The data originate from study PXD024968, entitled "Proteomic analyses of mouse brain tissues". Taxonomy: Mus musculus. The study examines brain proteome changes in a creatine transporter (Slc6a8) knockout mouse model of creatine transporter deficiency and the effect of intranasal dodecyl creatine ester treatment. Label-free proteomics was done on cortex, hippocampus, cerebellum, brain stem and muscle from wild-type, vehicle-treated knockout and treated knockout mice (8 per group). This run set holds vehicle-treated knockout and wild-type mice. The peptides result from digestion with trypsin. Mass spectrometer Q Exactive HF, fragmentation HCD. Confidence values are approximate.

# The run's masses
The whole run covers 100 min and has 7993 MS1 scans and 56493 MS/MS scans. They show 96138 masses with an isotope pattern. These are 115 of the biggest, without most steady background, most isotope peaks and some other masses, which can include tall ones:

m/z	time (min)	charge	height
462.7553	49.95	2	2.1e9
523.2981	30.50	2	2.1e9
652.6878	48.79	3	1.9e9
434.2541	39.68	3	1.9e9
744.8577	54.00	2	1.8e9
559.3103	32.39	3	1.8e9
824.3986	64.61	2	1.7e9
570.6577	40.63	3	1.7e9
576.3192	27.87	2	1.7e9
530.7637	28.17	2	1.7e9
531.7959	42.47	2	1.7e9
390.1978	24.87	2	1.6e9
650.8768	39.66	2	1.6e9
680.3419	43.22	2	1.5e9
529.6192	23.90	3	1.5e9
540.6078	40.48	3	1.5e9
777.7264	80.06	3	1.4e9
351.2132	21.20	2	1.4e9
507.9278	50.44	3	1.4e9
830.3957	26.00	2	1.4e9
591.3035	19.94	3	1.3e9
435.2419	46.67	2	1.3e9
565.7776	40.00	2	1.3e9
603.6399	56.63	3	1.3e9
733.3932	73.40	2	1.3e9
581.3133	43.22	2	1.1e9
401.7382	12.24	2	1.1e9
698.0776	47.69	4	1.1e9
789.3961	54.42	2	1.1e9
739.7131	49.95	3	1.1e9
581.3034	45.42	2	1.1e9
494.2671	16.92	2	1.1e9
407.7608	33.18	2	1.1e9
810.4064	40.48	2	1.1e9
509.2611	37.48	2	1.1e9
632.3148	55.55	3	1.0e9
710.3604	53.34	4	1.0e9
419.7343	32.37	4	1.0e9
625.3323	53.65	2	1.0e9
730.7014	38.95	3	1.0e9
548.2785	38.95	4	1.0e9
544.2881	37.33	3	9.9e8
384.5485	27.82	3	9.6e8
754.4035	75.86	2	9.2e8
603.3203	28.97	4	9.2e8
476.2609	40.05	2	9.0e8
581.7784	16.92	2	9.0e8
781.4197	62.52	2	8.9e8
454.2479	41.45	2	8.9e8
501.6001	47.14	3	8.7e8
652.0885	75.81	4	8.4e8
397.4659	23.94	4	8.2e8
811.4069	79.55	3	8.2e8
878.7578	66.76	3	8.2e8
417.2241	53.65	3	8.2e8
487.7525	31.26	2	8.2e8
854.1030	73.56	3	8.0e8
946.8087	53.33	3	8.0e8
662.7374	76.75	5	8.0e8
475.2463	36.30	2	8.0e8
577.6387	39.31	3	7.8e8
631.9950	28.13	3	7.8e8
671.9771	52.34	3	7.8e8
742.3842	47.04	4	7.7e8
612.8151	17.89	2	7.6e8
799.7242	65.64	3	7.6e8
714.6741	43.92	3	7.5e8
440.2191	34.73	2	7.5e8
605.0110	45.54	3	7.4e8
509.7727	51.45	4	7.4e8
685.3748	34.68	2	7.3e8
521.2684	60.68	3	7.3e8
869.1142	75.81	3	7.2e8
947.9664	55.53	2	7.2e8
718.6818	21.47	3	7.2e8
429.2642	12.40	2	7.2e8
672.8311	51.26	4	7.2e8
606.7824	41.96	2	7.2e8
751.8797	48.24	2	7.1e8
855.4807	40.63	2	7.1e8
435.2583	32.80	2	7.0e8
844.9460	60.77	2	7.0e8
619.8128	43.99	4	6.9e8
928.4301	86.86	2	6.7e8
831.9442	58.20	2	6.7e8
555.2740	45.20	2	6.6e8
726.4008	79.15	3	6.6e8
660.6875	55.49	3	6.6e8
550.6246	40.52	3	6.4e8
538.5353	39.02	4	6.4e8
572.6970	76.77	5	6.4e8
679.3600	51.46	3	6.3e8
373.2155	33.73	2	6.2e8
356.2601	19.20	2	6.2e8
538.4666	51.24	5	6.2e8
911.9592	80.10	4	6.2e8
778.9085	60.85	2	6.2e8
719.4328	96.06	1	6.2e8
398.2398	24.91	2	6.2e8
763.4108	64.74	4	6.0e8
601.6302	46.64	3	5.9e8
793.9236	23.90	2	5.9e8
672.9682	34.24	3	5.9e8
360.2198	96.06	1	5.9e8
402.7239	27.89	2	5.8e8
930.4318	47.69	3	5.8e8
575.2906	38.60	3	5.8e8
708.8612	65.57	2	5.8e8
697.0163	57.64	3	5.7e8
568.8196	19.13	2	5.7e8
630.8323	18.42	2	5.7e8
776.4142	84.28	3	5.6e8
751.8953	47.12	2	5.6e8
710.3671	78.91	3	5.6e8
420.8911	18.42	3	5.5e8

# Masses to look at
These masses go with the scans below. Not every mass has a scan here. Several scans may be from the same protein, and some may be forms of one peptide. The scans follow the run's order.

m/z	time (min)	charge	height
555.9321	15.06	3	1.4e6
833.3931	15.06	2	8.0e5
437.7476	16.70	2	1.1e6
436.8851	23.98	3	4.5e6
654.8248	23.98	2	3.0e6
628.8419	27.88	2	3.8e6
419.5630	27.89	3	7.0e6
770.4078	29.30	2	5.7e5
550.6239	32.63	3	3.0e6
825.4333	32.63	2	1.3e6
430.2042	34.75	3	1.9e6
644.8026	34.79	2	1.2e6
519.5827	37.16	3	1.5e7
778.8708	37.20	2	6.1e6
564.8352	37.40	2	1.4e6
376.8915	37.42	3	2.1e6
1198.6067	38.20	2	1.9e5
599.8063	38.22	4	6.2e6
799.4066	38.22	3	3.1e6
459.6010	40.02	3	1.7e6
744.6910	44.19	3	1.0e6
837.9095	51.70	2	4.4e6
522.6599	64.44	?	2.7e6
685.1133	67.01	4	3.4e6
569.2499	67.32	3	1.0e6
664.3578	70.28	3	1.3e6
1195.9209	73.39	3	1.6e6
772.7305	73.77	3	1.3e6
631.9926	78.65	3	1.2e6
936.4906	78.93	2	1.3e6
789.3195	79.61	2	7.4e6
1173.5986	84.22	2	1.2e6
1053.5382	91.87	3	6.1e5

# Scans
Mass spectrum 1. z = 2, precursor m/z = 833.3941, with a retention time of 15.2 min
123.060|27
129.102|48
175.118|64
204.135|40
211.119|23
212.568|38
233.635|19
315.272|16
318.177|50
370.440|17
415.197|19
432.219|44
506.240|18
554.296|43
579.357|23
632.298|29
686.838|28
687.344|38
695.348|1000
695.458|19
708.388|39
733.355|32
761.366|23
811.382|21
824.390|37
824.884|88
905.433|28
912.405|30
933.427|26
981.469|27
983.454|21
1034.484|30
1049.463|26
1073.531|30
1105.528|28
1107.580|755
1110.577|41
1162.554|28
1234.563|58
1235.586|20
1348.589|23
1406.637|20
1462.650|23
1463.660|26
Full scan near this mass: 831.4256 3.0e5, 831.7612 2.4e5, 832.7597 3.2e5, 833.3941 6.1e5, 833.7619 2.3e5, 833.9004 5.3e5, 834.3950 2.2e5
Assignment: GREYSPAATTAENGGGK
Probability: 99%
Source protein: Sodium/potassium-transporting ATPase subunit alpha-2 (Atp1a2, Q6PIE5)
Explained peaks: y1-H2O at 129.102, y2 at 204.135, y4 at 318.177, y5-NH3 at 415.197, y5 at 432.219, b4 at 506.240, y7 at 632.298, y8 at 733.355, b7 at 761.366, prec-H2O²⁺ at 824.390, prec-NH3²⁺ at 824.884, y10 at 905.433, b9 at 933.427, b10 at 1034.484, y12 at 1073.531, b11 at 1105.528, b12 at 1234.563, b13 at 1348.589, b15 at 1462.650, b15 iso1 at 1463.660

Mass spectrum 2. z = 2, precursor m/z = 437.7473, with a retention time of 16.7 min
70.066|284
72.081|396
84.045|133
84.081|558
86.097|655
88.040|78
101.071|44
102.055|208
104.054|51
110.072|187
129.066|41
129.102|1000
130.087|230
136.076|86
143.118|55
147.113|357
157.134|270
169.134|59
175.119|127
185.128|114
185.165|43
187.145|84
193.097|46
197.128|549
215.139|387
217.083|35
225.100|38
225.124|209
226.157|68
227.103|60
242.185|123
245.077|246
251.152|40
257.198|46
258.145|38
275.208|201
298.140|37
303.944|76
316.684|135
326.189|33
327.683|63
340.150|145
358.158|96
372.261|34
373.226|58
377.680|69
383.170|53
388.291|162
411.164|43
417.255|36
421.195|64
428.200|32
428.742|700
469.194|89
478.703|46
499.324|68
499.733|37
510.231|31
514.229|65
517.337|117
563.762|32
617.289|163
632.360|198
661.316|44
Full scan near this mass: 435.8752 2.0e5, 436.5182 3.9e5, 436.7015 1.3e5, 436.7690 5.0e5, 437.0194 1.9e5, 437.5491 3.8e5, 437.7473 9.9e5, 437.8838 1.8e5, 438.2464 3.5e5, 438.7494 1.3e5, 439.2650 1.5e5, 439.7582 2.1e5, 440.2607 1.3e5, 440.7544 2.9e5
Assignment: ELDELKK
Probability: 99%
Source protein: Sodium/potassium-transporting ATPase subunit alpha-2 (Atp1a2, Q6PIE5)
Explained peaks: imm E-H2O at 84.045, imm K-NH3 at 84.081, imm L/I at 86.097, imm D at 88.040, a1 at 102.055, y1-H2O at 129.102, y1-NH3 at 130.087, y1 at 147.113, a2 at 215.139, internal DE-CO at 217.083, b2-H2O at 225.124, internal LK at 242.185, internal DE at 245.077, y2-H2O at 257.198, y2 at 275.208, y5²⁺ at 316.684, b3-H2O at 340.150, b3 at 358.158, y6²⁺ at 373.226, y3 at 388.291, prec-H2O²⁺ at 428.742, b4-H2O at 469.194, y4-H2O at 499.324, y4 at 517.337, y5 at 632.360

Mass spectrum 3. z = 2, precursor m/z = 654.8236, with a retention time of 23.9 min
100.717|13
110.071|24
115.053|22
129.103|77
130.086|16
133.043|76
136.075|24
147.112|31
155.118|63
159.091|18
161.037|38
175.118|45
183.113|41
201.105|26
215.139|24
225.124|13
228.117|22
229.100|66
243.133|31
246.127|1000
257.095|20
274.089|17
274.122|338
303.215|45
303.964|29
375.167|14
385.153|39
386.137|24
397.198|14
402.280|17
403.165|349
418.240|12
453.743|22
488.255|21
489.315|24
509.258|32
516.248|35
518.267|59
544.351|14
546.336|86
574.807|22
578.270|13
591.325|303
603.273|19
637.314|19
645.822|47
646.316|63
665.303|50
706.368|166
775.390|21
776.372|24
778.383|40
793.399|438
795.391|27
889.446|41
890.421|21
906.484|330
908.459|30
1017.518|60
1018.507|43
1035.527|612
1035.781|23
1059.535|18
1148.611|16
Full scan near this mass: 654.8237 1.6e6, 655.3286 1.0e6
Assignment: C(cam)IELSC(cam)GSVRK
Probability: 99%
Source protein: Sodium/potassium-transporting ATPase subunit alpha-2 (Atp1a2, Q6PIE5)
Explained peaks: y1-H2O at 129.103, y1-NH3 at 130.086, a1 at 133.043, y1 at 147.112, internal IE-CO at 215.139, internal IE-H2O at 225.124, internal IE at 243.133, a2 at 246.127, b2 at 274.122, y2 at 303.215, a3 at 375.167, b3-H2O at 385.153, y7²⁺ at 397.198, y3 at 402.280, b3 at 403.165, y8²⁺ at 453.743, a4 at 488.255, y4 at 489.315, y9-H2O²⁺ at 509.258, b4 at 516.248, y9²⁺ at 518.267, y5 at 546.336, y10²⁺ at 574.807, b5 at 603.273, prec-H2O²⁺ at 645.822, prec-NH3²⁺ at 646.316, y6 at 706.368, y7-H2O at 775.390, y7-NH3 at 776.372, y7 at 793.399, y8-NH3 at 889.446, y8 at 906.484, y9-H2O at 1017.518, y9-NH3 at 1018.507, y9 at 1035.527, y10 at 1148.611

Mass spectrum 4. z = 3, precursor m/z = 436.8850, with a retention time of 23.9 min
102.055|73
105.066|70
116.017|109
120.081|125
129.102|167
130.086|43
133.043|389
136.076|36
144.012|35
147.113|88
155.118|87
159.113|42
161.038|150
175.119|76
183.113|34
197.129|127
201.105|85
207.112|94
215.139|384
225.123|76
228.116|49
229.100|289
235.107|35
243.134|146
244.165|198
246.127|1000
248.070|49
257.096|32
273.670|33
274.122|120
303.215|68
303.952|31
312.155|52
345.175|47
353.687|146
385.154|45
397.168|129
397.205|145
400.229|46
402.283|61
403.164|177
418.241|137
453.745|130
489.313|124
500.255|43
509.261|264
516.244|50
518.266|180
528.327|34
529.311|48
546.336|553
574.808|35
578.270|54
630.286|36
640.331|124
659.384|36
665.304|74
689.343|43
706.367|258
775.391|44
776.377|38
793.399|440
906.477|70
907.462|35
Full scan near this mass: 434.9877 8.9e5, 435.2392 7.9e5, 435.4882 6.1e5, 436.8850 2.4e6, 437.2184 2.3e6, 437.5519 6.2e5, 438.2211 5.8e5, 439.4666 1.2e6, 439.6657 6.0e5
Same neutral mass as scan 3, at another charge and at about the same time. Shared peaks include that scan's y5, y6, y7, y7²⁺, y8, y8²⁺, y9²⁺ and y10²⁺.
Assignment: C(cam)IELSC(cam)GSVRK
Probability: 99%
Source protein: Sodium/potassium-transporting ATPase subunit alpha-2 (Atp1a2, Q6PIE5)
Explained peaks: imm E at 102.055, y1-H2O at 129.102, y1-NH3 at 130.086, a1 at 133.043, y1 at 147.113, internal IE-CO at 215.139, internal IE-H2O at 225.123, internal IE at 243.134, a2 at 246.127, internal SC(cam) at 248.070, y5²⁺ at 273.670, b2 at 274.122, y2 at 303.215, y6-NH3²⁺ at 345.175, y6²⁺ at 353.687, b3-H2O at 385.154, y7²⁺ at 397.205, internal GSVR at 400.229, y3 at 402.283, b3 at 403.164, y8²⁺ at 453.745, y4 at 489.313, y9-H2O²⁺ at 509.261, b4 at 516.244, y9²⁺ at 518.266, y5-H2O at 528.327, y5-NH3 at 529.311, y5 at 546.336, y10²⁺ at 574.808, y6-NH3 at 689.343, y6 at 706.367, y7-H2O at 775.391, y7-NH3 at 776.377, y7 at 793.399, y8 at 906.477

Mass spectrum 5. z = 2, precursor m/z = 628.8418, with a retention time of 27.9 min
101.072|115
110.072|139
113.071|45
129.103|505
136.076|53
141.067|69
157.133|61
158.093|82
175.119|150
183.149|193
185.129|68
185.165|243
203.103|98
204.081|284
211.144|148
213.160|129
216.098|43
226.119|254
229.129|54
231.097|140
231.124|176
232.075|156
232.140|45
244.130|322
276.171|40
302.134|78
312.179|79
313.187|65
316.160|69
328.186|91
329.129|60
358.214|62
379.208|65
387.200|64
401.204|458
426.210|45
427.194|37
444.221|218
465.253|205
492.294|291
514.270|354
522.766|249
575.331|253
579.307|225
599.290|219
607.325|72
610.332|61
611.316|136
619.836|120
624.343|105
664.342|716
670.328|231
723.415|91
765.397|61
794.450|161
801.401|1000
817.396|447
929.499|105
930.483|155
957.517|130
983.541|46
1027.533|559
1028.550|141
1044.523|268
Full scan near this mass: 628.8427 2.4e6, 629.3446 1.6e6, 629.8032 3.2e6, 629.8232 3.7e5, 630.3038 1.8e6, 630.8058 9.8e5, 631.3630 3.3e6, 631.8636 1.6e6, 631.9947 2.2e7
Assignment: VLDKHGDIFGR
Probability: 99%
Source protein: Ryanodine receptor 1 (Ryr1, E9PZQ0)
Explained peaks: imm H at 110.072, y1-NH3 at 158.093, y1 at 175.119, a2 at 185.165, b2 at 213.160, y2 at 232.140, internal DK at 244.130, b3 at 328.186, y3 at 379.208, y7²⁺ at 401.204, y8²⁺ at 465.253, y4 at 492.294, y9²⁺ at 522.766, b5-H2O at 575.331, y10²⁺ at 579.307, y5 at 607.325, prec-H2O²⁺ at 619.836, y6 at 664.342, b7 at 765.397, y7 at 801.401, y8 at 929.499, y9 at 1044.523
Likely interfering peptide: C(cam)APLFAGTEHR (2+, m/z 629.80): b2 at 232.075, y2 at 312.179, b3 at 329.129, y5 at 599.290, y6 at 670.328, y7 at 817.396, y8 at 930.483, y9 at 1027.533

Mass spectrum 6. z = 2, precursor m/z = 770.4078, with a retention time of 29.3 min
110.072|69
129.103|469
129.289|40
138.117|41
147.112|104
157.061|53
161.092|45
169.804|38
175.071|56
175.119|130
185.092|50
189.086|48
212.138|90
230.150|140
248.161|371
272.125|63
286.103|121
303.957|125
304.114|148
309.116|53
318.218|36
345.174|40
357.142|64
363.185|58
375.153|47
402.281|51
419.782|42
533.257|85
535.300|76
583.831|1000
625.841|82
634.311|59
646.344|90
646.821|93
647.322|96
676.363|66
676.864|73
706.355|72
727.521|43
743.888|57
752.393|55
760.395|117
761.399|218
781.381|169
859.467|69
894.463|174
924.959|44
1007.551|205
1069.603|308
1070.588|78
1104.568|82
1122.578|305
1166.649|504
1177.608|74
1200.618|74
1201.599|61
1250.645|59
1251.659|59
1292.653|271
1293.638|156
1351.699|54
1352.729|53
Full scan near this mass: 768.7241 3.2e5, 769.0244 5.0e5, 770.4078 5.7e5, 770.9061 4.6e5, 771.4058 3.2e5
Assignment: STTKDLLFRDDTK
Probability: 99%
Source protein: Serotransferrin (Tf, Q921I1)
Explained peaks: y1-H2O at 129.103, y1 at 147.112, a2 at 161.092, b2 at 189.086, y2-H2O at 230.150, y2 at 248.161, b3-H2O at 272.125, y3-H2O at 345.174, y3 at 363.185, b5 at 533.257, y10²⁺ at 625.841, y5 at 634.311, b6 at 646.344, b11²⁺ at 646.821, b11²⁺ iso1 at 647.322, y11²⁺ at 676.363, y11²⁺ iso1 at 676.864, prec-H2O²⁺ at 761.399, y6 at 781.381, y7 at 894.463, y8 at 1007.551, y9-H2O at 1104.568, y9 at 1122.578, b10 at 1177.608, b11 at 1292.653, y11 at 1351.699

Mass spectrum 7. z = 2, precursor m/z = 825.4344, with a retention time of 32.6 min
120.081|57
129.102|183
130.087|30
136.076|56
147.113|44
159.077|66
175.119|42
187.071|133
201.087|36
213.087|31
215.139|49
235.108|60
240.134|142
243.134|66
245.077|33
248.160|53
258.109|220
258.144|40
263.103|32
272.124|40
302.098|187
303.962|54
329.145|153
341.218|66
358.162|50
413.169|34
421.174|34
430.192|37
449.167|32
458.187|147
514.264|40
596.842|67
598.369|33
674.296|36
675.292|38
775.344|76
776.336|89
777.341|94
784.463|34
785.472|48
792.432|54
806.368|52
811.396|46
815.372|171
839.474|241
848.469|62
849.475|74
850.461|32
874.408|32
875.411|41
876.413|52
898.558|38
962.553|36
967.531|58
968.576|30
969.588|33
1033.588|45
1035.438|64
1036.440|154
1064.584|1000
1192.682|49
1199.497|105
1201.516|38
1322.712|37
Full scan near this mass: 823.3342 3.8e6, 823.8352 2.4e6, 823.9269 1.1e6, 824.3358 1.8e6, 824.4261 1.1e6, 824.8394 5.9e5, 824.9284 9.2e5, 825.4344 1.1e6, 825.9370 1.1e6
Assignment: DAAAEKPGAPGSPLNVR
Probability: 99%
Source protein: Myomesin-3 (Myom3, A2ABU4)
Explained peaks: a2 at 159.077, y1 at 175.119, b2 at 187.071, internal AE at 201.087, internal EK-H2O at 240.134, b3 at 258.109, internal EK at 258.144, internal AAE at 272.124, b4 at 329.145, a5 at 430.192, b5 at 458.187, y12²⁺ at 596.842, y5 at 598.369, b9 at 811.396, y8 at 839.474, y10 at 967.531, y11 at 1064.584, y12 at 1192.682

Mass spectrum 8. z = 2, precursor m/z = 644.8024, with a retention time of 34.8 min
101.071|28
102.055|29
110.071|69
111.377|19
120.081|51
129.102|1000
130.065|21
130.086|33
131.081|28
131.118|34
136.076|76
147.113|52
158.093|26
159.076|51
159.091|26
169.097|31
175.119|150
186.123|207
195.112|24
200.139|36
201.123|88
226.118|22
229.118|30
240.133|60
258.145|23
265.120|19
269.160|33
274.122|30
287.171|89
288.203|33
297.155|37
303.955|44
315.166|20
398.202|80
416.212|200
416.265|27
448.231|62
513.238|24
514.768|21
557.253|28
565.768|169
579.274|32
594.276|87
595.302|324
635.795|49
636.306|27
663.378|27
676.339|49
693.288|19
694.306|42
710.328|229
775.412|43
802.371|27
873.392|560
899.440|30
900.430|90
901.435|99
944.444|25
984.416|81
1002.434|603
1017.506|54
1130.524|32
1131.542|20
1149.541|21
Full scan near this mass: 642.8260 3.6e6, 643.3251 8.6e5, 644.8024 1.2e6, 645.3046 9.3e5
Assignment: TGKEYDFC(cam)IR
Probability: 99%
Source protein: Myomesin-3 (Myom3, A2ABU4)
Explained peaks: imm E at 102.055, imm F at 120.081, a2 at 131.081, imm Y at 136.076, y1-NH3 at 158.093, b2 at 159.076, y1 at 175.119, internal GK at 186.123, internal KE-H2O at 240.133, internal KE at 258.145, b3-H2O at 269.160, internal C(cam)I at 274.122, b3 at 287.171, y2 at 288.203, internal GKE-H2O at 297.155, internal GKE at 315.166, b4-H2O at 398.202, b4 at 416.212, y3 at 448.231, y8-NH3²⁺ at 557.253, y8²⁺ at 565.768, b5 at 579.274, y9²⁺ at 594.276, y4 at 595.302, prec-H2O²⁺ at 635.795, b6 at 694.306, y5 at 710.328, y6 at 873.392, y7-H2O at 984.416, y7 at 1002.434, y8 at 1130.524

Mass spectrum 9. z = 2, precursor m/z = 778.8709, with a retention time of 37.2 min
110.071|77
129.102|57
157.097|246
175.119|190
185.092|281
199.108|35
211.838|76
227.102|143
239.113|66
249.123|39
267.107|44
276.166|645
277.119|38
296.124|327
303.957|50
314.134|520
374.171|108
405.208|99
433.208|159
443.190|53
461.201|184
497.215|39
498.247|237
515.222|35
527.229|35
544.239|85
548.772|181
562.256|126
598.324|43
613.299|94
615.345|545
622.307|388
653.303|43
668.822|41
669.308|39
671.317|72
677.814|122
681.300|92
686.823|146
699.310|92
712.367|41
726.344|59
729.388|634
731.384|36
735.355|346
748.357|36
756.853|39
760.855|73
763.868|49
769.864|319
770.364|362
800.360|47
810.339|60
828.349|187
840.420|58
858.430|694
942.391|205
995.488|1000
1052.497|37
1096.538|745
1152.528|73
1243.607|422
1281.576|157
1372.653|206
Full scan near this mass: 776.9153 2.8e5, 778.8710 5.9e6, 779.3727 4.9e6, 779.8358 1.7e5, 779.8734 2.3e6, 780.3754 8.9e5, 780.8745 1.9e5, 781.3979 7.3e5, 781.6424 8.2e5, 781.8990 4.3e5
Assignment: SPEFTHENPLETR
Probability: 99%
Source protein: Sodium/potassium-transporting ATPase subunit alpha-2 (Atp1a2, Q6PIE5)
Explained peaks: imm H at 110.071, a2 at 157.097, y1 at 175.119, b2 at 185.092, internal PE-CO at 199.108, internal PE at 227.102, internal TH at 239.113, internal FT at 249.123, internal HE at 267.107, y2 at 276.166, internal EF at 277.119, b3-H2O at 296.124, b3 at 314.134, internal PEF at 374.171, y3 at 405.208, a4 at 433.208, b4-H2O at 443.190, b4 at 461.201, y8²⁺ at 498.247, internal EFTH at 515.222, b5-H2O at 544.239, y9²⁺ at 548.772, b5 at 562.256, y5-NH3 at 598.324, y10-H2O²⁺ at 613.299, y5 at 615.345, y10²⁺ at 622.307, a6 at 671.317, y11-H2O²⁺ at 677.814, b6-H2O at 681.300, y11²⁺ at 686.823, b6 at 699.310, y6-NH3 at 712.367, y12-H2O²⁺ at 726.344, y6 at 729.388, y12²⁺ at 735.355, prec-H2O²⁺ at 769.864, prec-NH3²⁺ at 770.364, a7 at 800.360, b7-H2O at 810.339, b7 at 828.349, y7-H2O at 840.420, y7 at 858.430, b8 at 942.391, y8 at 995.488, y9 at 1096.538, b10 at 1152.528, y10 at 1243.607, b11 at 1281.576, y11 at 1372.653

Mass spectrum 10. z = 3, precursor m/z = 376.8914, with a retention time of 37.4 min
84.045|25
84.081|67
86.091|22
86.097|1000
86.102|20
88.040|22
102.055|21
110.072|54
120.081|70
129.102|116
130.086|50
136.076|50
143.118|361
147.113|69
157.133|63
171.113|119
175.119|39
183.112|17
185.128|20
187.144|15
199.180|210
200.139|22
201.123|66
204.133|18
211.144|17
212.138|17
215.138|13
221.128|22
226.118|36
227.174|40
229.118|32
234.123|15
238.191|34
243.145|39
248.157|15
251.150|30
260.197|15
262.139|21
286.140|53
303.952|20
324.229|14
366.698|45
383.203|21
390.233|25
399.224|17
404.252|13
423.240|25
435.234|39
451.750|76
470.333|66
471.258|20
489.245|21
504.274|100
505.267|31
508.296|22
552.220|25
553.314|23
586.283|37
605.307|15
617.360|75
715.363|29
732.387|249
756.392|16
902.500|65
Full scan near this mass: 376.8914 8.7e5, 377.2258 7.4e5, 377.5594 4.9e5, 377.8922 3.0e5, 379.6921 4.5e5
Assignment: IIGIDINKDK
Probability: 95%
Source protein: Alcohol dehydrogenase class-3 (Adh5, P28474) (or a close relative)
Explained peaks: imm K-NH3 at 84.081, imm L/I at 86.097, imm D at 88.040, y1-H2O at 129.102, y1-NH3 at 130.086, internal IG-CO at 143.118, y1 at 147.113, internal IG at 171.113, a2 at 199.180, internal ID-CO at 201.123, b2 at 227.174, internal ID at 229.118, internal NK at 243.145, y2 at 262.139, internal GID at 286.140, y6²⁺ at 366.698, y3 at 390.233, internal IGID at 399.224, y7²⁺ at 423.240, y8²⁺ at 451.750, internal DINK at 471.258, y4 at 504.274, y9²⁺ at 508.296, y5 at 617.360, y6-NH3 at 715.363, y6 at 732.387, y8 at 902.500

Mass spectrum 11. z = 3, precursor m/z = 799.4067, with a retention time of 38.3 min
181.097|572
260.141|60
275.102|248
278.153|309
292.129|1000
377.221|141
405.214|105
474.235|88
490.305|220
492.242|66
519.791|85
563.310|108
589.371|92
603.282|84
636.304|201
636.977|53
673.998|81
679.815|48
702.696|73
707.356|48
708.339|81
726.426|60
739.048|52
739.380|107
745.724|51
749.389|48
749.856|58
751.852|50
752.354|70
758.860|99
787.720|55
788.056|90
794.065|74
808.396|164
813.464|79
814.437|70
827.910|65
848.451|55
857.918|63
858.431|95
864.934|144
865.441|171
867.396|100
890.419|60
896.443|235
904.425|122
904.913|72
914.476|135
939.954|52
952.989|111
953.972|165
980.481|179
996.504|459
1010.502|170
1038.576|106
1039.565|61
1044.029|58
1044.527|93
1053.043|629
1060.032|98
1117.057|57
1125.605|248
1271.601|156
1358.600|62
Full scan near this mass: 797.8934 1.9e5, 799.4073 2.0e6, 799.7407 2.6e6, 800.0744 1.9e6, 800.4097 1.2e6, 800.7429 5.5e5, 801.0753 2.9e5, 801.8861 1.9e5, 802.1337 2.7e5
Assignment: YQLSIHEREDSPQSHVLVMK
Probability: 99%
Source protein: Sodium/potassium-transporting ATPase subunit alpha-2 (Atp1a2, Q6PIE5)
Explained peaks: y2-H2O at 260.141, b2-NH3 at 275.102, y2 at 278.153, b2 at 292.129, y3 at 377.221, b3 at 405.214, b4-H2O at 474.235, y4 at 490.305, b4 at 492.242, y9²⁺ at 519.791, y10²⁺ at 563.310, y5 at 589.371, b10²⁺ at 636.304, b11²⁺ at 679.815, y6 at 726.426, y7 at 813.464, y14²⁺ at 827.910, y15²⁺ at 896.443, b15²⁺ at 904.425, y16²⁺ at 952.989, y17²⁺ at 996.504, b17²⁺ at 1010.502, y9 at 1038.576, y18-H2O²⁺ at 1044.029, y18-NH3²⁺ at 1044.527, y18²⁺ at 1053.043, b18²⁺ at 1060.032, y19²⁺ at 1117.057, y10 at 1125.605, b10 at 1271.601

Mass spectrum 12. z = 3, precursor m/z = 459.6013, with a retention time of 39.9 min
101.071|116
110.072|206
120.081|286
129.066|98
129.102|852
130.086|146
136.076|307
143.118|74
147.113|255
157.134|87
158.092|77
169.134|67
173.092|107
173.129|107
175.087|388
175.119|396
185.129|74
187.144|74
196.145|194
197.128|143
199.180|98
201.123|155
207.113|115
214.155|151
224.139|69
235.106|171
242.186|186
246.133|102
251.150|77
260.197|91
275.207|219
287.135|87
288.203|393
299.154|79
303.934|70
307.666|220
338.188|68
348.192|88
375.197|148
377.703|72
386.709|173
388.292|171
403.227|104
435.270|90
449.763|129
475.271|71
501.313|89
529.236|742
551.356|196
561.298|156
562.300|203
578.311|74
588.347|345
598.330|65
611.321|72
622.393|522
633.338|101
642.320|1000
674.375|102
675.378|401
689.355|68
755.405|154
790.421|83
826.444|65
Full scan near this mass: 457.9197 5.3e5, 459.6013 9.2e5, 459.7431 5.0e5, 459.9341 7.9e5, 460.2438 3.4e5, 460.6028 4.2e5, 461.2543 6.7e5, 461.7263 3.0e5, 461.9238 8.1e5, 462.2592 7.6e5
Assignment: GERADLIAYLKK
Probability: 99%
Source protein: Cytochrome c, somatic (Cycs, P62897)
Explained peaks: y1-H2O at 129.102, y1-NH3 at 130.086, imm Y at 136.076, y1 at 147.113, y2 at 275.207, internal IAY at 348.192, y3 at 388.292, b5 at 529.236, y4 at 551.356, y5 at 622.393, b6 at 642.320, b7 at 755.405, b8 at 826.444

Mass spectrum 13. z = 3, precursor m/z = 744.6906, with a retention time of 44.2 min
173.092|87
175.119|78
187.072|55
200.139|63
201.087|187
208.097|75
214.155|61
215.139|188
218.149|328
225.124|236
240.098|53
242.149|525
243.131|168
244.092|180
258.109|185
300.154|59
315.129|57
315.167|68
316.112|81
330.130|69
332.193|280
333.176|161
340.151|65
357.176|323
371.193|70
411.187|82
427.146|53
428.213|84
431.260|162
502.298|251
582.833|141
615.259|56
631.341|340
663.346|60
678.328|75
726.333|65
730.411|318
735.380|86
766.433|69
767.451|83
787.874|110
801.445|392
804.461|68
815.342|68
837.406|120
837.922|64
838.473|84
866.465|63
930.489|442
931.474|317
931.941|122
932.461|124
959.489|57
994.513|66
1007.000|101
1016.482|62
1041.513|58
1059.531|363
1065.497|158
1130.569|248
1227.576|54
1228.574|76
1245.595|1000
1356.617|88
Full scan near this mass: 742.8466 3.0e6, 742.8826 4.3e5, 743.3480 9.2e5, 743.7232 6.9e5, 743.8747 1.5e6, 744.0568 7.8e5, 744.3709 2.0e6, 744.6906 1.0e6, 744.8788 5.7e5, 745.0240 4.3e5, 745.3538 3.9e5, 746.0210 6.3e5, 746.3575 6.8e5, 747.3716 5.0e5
Assignment: AEGLGMVNEDGTVINRQN(deam)GEK
Probability: 80%
Alternative assignments: AEGLGMVNEDGTVIN(deam)RQNGEK (confidence 5%); none of these (confidence 15%)
Source protein: Ryanodine receptor 1 (Ryr1, E9PZQ0)
Explained peaks for the first candidate: a2 at 173.092, b2 at 201.087, b3-H2O at 240.098, b3 at 258.109, y3-H2O at 315.167, y3 at 333.176, b4 at 371.193, b5 at 428.213, y14²⁺ at 787.874, y15²⁺ at 837.406, y8 at 959.489, y19²⁺ at 1016.482

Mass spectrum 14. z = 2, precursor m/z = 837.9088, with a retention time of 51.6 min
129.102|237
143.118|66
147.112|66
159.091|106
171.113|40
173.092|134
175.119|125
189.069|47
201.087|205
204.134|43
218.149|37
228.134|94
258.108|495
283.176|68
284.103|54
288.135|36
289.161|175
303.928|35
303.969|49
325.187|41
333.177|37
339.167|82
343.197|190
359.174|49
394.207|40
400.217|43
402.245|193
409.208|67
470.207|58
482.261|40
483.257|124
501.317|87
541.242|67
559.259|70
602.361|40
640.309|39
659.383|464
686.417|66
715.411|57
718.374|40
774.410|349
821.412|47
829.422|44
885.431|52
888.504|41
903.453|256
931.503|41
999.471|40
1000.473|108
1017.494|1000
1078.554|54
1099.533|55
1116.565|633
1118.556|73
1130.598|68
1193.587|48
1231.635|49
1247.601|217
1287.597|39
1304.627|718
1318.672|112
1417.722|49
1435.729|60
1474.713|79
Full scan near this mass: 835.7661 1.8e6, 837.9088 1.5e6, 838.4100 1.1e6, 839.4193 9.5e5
Assignment: AEGLGMVNEDGTVINR
Probability: 99%
Source protein: Ryanodine receptor 1 (Ryr1, E9PZQ0)
Explained peaks: internal GL-CO at 143.118, internal GL at 171.113, a2 at 173.092, y1 at 175.119, internal GM at 189.069, b2 at 201.087, internal IN at 228.134, b3 at 258.108, internal GMV at 288.135, y2 at 289.161, internal GLGM at 359.174, y3 at 402.245, y4 at 501.317, b6-H2O at 541.242, b6 at 559.259, y5 at 602.361, b7-H2O at 640.309, y6 at 659.383, y7 at 774.410, y8 at 903.453, y9-NH3 at 1000.473, y9 at 1017.494, y10-NH3 at 1099.533, y10 at 1116.565, y11 at 1247.601, y12-NH3 at 1287.597, y12 at 1304.627

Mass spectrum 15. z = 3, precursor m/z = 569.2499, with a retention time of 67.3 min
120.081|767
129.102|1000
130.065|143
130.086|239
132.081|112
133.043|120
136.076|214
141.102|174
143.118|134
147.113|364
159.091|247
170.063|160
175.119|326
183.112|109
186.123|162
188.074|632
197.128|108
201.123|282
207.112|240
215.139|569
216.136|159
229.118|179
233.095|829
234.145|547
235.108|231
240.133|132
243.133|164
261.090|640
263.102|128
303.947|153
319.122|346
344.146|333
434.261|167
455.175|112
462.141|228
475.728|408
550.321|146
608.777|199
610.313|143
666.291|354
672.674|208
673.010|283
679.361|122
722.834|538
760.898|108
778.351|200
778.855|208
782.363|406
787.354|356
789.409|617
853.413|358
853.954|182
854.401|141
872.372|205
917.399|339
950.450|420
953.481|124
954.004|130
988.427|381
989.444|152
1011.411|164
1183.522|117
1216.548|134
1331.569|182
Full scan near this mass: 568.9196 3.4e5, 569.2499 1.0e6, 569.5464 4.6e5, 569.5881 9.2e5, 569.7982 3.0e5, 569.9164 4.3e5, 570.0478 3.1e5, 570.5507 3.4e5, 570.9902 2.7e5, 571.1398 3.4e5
Assignment: C(cam)WDFFPAGDC(cam)FRK
Probability: 90%
Source protein: Ryanodine receptor 1 (Ryr1, E9PZQ0) (or a close relative)
Explained peaks: imm F at 120.081, y1-H2O at 129.102, y1-NH3 at 130.086, a1 at 133.043, y1 at 147.113, imm W at 159.091, a2 at 319.122, b3 at 462.141, y8²⁺ at 475.728, y4 at 610.313, y6 at 782.363, y8 at 950.450

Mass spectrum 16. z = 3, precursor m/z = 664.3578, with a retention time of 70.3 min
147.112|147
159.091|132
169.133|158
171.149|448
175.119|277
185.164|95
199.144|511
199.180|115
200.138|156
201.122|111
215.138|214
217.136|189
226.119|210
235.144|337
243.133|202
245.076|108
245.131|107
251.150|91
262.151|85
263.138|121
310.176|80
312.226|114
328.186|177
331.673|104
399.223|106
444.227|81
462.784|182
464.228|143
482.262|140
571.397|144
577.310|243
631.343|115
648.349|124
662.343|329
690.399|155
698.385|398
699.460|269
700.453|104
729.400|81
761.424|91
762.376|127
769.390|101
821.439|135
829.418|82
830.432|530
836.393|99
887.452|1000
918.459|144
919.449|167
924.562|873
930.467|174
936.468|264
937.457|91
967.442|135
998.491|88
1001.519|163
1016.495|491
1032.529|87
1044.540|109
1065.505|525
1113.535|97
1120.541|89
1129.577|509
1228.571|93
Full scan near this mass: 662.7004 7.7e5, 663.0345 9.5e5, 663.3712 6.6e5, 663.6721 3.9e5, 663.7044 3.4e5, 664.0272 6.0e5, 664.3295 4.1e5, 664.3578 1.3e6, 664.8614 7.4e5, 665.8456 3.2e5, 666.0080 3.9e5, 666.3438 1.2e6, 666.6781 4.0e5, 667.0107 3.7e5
Assignment: IMDSFKNMVPQQALVIR isolated at M+1
Probability: 85%
Alternative assignments: none of these (confidence 15%)
Source protein: Sodium/potassium-transporting ATPase subunit alpha-2 (Atp1a2, Q6PIE5)
Explained peaks: y1 at 175.119, a2 at 217.136, b2 at 245.131, y8²⁺ at 462.784, y5 at 571.397, y12-NH3²⁺ at 690.399, y6 at 699.460, b7 at 836.393, y8 at 924.562, y16-NH3²⁺ at 930.467, b8 at 967.442

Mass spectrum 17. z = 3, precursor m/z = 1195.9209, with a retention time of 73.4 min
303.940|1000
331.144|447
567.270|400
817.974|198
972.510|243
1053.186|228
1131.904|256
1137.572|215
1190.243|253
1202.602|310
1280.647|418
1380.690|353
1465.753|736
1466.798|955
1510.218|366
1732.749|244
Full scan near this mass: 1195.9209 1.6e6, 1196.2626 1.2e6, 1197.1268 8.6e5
Assignment: AC(cam)VVHGSDLKDMTSEQ(deam)LDEILRDHTEIVFAR
Probability: 25%
Alternative assignments: AC(cam)VVHGSDLKDMTSEQLDEILR(cit)DHTEIVFAR (confidence 15%); AC(cam)VVHGSDLKDMTSEQLDEILRDHTEIVFAR isolated at M+1 (confidence 10%); none of these (confidence 50%)
Source protein: Sodium/potassium-transporting ATPase subunit alpha-2 (Atp1a2, Q6PIE5), if the peptide is right
Explained peaks for the first candidate: b3 at 331.144, b5 at 567.270, y8 at 972.510, prec-NH3³⁺ at 1190.243, y20²⁺ at 1202.602, y23²⁺ at 1380.690, y26²⁺ at 1510.218

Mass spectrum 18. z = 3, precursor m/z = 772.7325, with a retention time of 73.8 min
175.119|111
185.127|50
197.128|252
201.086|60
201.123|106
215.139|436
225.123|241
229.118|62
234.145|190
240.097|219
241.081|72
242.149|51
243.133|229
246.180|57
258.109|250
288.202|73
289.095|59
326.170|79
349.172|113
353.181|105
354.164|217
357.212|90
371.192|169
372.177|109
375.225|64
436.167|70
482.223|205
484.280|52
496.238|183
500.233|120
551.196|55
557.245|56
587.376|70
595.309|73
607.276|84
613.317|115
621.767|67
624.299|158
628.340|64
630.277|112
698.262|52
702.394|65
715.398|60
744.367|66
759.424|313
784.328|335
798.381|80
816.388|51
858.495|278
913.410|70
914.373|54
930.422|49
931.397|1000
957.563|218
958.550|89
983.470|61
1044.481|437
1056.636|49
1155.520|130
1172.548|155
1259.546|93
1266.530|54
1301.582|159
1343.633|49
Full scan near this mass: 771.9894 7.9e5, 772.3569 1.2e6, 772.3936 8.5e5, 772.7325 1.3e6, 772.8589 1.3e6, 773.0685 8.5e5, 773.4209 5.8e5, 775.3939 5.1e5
Assignment: EGEKMQINAEEVVVGDLVEVK isolated at M+1
Probability: 99%
Source protein: Sodium/potassium-transporting ATPase subunit alpha-2 (Atp1a2, Q6PIE5)
Explained peaks: y2 at 246.180, y3-H2O at 357.212, internal VVGD at 371.192, y3 at 375.225, b5-H2O at 557.245, y5 at 587.376, b11-NH3²⁺ at 621.767, b11²⁺ at 630.277, y6 at 702.394, y7 at 759.424, b7-H2O at 798.381, b7 at 816.388, y8 at 858.495, b8-NH3 at 913.410, b8 at 930.422, y9 at 957.563, b9-H2O at 983.470, y10 at 1056.636, b11 at 1259.546

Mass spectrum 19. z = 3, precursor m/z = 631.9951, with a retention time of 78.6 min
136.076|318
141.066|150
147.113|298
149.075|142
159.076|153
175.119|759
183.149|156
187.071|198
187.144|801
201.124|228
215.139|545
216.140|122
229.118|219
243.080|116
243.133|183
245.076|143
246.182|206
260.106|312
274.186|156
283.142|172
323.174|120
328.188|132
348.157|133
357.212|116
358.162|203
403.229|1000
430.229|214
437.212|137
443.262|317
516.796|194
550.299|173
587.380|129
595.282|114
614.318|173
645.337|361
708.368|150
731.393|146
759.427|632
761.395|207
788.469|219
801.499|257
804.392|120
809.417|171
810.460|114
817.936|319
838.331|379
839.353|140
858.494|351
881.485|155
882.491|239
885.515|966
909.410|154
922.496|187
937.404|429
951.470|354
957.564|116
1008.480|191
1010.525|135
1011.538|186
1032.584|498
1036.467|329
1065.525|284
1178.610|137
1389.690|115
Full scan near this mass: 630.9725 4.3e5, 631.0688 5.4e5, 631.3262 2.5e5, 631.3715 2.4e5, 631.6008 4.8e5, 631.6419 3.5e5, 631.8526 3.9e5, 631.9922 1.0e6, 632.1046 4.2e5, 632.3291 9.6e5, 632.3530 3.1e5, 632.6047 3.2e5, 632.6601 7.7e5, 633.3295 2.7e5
Assignment: MQINAEEVVVGDLVEVK with a sodium ion in place of a proton (+21.982 Da) (unlocalised)
Probability: 90%
Source protein: Sodium/potassium-transporting ATPase subunit alpha-2 (Atp1a2, Q6PIE5)
Explained peaks: y1 at 147.113, b2-NH3 at 243.080, y2 at 246.182, b2 at 260.106, internal DLV at 328.188, y3-H2O at 357.212, y5 at 587.380, y7 at 759.427, y14²⁺ at 761.395, y15-NH3²⁺ at 809.417, y15²⁺ at 817.936, b7 at 838.331, y8 at 858.494, a8 at 909.410, b8 at 937.404, y9 at 957.564, a9 at 1008.480, b9 at 1036.467

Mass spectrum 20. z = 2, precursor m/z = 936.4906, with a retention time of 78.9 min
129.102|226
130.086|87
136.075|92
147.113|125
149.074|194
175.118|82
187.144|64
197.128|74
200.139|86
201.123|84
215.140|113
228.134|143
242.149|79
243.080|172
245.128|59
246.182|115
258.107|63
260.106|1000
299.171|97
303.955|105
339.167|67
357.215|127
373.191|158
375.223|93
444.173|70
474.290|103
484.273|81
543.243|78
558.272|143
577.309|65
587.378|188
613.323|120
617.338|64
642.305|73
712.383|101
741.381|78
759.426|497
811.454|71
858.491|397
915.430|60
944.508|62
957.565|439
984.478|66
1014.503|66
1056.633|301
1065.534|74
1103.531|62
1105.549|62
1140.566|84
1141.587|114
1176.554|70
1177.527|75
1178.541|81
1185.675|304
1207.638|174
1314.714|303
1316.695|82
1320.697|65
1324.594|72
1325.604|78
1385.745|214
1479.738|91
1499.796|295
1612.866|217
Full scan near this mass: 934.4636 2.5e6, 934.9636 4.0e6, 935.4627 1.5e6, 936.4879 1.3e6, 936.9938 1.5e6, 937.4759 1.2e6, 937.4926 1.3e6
Compared with scan 19, the neutral mass is about 22.00 Da lighter. Shared peaks include scan 19's b2, y1, y2, y5, y7, y8 and y9.
Assignment: MQINAEEVVVGDLVEVK
Probability: 99%
Source protein: Sodium/potassium-transporting ATPase subunit alpha-2 (Atp1a2, Q6PIE5)
Explained peaks: y1-H2O at 129.102, y1-NH3 at 130.086, y1 at 147.113, internal IN-CO at 200.139, internal IN at 228.134, internal QI at 242.149, b2-NH3 at 243.080, y2 at 246.182, b2 at 260.106, internal INA at 299.171, y3-H2O at 357.215, b3 at 373.191, y3 at 375.223, internal NAEE at 444.173, y4 at 474.290, b5 at 558.272, y5 at 587.378, y7 at 759.426, y8 at 858.491, b8 at 915.430, y9 at 957.565, b9 at 1014.503, y10 at 1056.633, y11 at 1185.675, y12 at 1314.714, y13 at 1385.745, b14-H2O at 1479.738, y14 at 1499.796, y15 at 1612.866

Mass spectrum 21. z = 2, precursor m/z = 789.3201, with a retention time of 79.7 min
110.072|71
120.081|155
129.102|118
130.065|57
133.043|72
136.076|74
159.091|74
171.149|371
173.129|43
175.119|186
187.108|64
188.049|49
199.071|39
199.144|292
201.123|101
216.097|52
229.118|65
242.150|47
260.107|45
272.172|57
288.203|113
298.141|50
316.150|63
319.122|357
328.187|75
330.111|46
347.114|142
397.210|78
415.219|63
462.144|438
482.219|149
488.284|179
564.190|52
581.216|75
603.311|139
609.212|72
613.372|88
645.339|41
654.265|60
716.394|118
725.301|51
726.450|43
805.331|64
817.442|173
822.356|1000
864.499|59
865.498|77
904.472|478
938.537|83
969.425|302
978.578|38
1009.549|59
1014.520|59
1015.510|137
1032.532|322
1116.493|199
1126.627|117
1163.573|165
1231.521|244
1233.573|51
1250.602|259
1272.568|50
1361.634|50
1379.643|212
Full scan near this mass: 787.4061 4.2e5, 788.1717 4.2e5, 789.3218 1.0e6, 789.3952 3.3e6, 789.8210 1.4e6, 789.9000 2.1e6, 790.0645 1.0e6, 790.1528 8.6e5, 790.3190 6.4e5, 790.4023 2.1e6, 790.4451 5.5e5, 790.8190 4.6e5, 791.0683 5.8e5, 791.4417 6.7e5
Relative to scan 15, the neutral mass is about 128.10 Da lighter. The peaks in common include that scan's b3. Moved by the same mass: scan 15's y4 to 482.219 (y3 here), y6 to 654.265 (y5 here), y8 to 822.356 (y7 here).
Assignment: C(cam)WDFFPAGDC(cam)FR
Probability: 99%
Source protein: Ryanodine receptor 1 (Ryr1, E9PZQ0) (or a close relative)
Explained peaks: imm F at 120.081, a1 at 133.043, imm W at 159.091, y1 at 175.119, a2 at 319.122, b2 at 347.114, b3 at 462.144, y3 at 482.219, a4 at 581.216, b4 at 609.212, y5 at 654.265, y6 at 725.301, y7-NH3 at 805.331, y7 at 822.356, y8 at 969.425, y9 at 1116.493, y10 at 1231.521
Likely interfering peptide: VVESMQSTLDAEIR (2+, m/z 789.40): b2 at 199.144, y2 at 288.203, b3 at 328.187, b4 at 415.219, y4 at 488.284, y5 at 603.311, y6 at 716.394, y7 at 817.442, y8 at 904.472, y9 at 1032.532, y10 at 1163.573, y11 at 1250.602, y12 at 1379.643

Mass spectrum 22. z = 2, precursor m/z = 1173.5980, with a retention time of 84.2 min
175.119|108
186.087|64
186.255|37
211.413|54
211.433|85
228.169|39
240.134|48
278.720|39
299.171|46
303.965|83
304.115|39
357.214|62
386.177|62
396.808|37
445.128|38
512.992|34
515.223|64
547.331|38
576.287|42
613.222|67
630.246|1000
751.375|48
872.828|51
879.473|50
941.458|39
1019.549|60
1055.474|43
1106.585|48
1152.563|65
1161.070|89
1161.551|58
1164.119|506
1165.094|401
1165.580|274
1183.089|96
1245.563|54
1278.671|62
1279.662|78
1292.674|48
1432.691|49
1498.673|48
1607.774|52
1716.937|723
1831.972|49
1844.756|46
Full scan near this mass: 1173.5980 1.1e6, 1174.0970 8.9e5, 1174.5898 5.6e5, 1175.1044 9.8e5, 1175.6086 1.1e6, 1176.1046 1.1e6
Assignment: NRDEDPTLLWQVFGSATGLAR
Probability: 90%
Source protein: Voltage-dependent calcium channel subunit alpha-2/delta-1 (Cacna2d1, O08532)
Explained peaks: y1 at 175.119, b3 at 386.177, b4 at 515.223, b5-NH3 at 613.222, b5 at 630.246, y9 at 879.473, y11 at 1106.585, prec-NH3²⁺ at 1165.094, y12 at 1292.674, y16 at 1716.937, y17 at 1831.972

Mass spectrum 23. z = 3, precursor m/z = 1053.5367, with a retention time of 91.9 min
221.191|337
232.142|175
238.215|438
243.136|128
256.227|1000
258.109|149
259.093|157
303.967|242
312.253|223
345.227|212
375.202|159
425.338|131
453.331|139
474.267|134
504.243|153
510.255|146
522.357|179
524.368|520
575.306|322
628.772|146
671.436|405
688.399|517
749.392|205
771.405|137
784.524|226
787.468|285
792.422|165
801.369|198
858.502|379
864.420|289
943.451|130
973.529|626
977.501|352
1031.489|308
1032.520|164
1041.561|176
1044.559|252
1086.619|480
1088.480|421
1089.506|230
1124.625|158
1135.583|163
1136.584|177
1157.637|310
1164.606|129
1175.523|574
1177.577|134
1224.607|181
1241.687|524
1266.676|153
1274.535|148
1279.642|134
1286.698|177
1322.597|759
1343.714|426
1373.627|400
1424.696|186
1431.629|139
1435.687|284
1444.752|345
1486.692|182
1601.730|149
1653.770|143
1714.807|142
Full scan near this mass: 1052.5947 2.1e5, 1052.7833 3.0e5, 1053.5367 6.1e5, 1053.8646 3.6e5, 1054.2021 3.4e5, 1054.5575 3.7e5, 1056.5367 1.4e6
Assignment: AVVSDERGEDDTVLDLTGEALDAVLTELGR
Probability: 90%
Source protein: Myomesin-3 (Myom3, A2ABU4)
Explained peaks: y2 at 232.142, internal GEA at 258.109, y3 at 345.227, y4 at 474.267, y5 at 575.306, b12-H2O²⁺ at 628.772, y6 at 688.399, y7 at 787.468, b15²⁺ at 801.369, y8 at 858.502, b9 at 943.451, y9 at 973.529, y10 at 1086.619, y11 at 1157.637, b23-H2O²⁺ at 1177.577, b12 at 1274.535, y24²⁺ at 1279.642, y12 at 1286.698, y13 at 1343.714, b13 at 1373.627, y14 at 1444.752, b14 at 1486.692, b15 at 1601.730, b16 at 1714.807

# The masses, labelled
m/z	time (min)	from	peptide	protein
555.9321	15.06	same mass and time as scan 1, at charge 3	GREYSPAATTAENGGGK	Atp1a2
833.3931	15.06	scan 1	GREYSPAATTAENGGGK	Atp1a2
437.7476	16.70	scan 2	ELDELKK	Atp1a2
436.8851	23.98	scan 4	C(cam)IELSC(cam)GSVRK	Atp1a2
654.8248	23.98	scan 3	C(cam)IELSC(cam)GSVRK	Atp1a2
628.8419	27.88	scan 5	VLDKHGDIFGR	Ryr1
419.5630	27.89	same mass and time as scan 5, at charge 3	VLDKHGDIFGR	Ryr1
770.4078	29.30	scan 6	STTKDLLFRDDTK	Tf
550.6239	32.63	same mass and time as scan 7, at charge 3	DAAAEKPGAPGSPLNVR	Myom3
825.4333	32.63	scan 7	DAAAEKPGAPGSPLNVR	Myom3
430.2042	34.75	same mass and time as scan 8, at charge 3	TGKEYDFC(cam)IR	Myom3
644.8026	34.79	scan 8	TGKEYDFC(cam)IR	Myom3
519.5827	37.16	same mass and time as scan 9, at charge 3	SPEFTHENPLETR	Atp1a2
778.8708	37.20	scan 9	SPEFTHENPLETR	Atp1a2
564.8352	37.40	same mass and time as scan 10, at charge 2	IIGIDINKDK	Adh5 (or a close relative)
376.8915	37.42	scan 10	IIGIDINKDK	Adh5 (or a close relative)
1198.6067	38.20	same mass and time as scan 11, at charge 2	YQLSIHEREDSPQSHVLVMK	Atp1a2
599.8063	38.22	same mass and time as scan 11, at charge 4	YQLSIHEREDSPQSHVLVMK	Atp1a2
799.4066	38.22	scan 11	YQLSIHEREDSPQSHVLVMK	Atp1a2
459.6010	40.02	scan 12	GERADLIAYLKK	Cycs
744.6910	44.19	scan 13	AEGLGMVNEDGTVINRQN(deam)GEK (site uncertain)	Ryr1
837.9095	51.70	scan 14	AEGLGMVNEDGTVINR	Ryr1
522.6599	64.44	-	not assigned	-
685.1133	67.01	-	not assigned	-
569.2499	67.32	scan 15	C(cam)WDFFPAGDC(cam)FRK	Ryr1 (or a close relative)
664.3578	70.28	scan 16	IMDSFKNMVPQQALVIR isolated at M+1	Atp1a2
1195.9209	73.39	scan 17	AC(cam)VVHGSDLKDMTSEQ(deam)LDEILRDHTEIVFAR (only a guess)	Atp1a2, if the peptide is right
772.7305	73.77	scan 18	EGEKMQINAEEVVVGDLVEVK isolated at M+1	Atp1a2
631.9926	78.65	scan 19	MQINAEEVVVGDLVEVK, carrying a sodium ion in place of a proton (+21.982 Da) at an undetermined site	Atp1a2
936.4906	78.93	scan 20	MQINAEEVVVGDLVEVK	Atp1a2
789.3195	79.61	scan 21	C(cam)WDFFPAGDC(cam)FR	Ryr1 (or a close relative)
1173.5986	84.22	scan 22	NRDEDPTLLWQVFGSATGLAR	Cacna2d1
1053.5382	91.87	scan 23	AVVSDERGEDDTVLDLTGEALDAVLTELGR	Myom3

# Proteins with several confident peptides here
- Scans 1, 2, 3, 4, 9, 11, 16, 18, 19 and 20: 8 peptides of Sodium/potassium-transporting ATPase subunit alpha-2 (Atp1a2, Q6PIE5). These scans cover residues 6-22, 29-35, 155-192, 226-238, 457-467 and 486-505 of its 1020 residues. Scan 17 may belong here too.
- Scans 5, 13, 14, 15 and 21: 5 peptides of Ryanodine receptor 1 (Ryr1, E9PZQ0). These scans cover residues 3856-3876, 4722-4732 and 5016-5028 of its 5035 residues. 2 of the peptides could also come from a close relative.
- Scans 7, 8 and 23: 3 peptides of Myomesin-3 (Myom3, A2ABU4). These scans cover residues 365-381, 667-676 and 1191-1220 of its 1439 residues.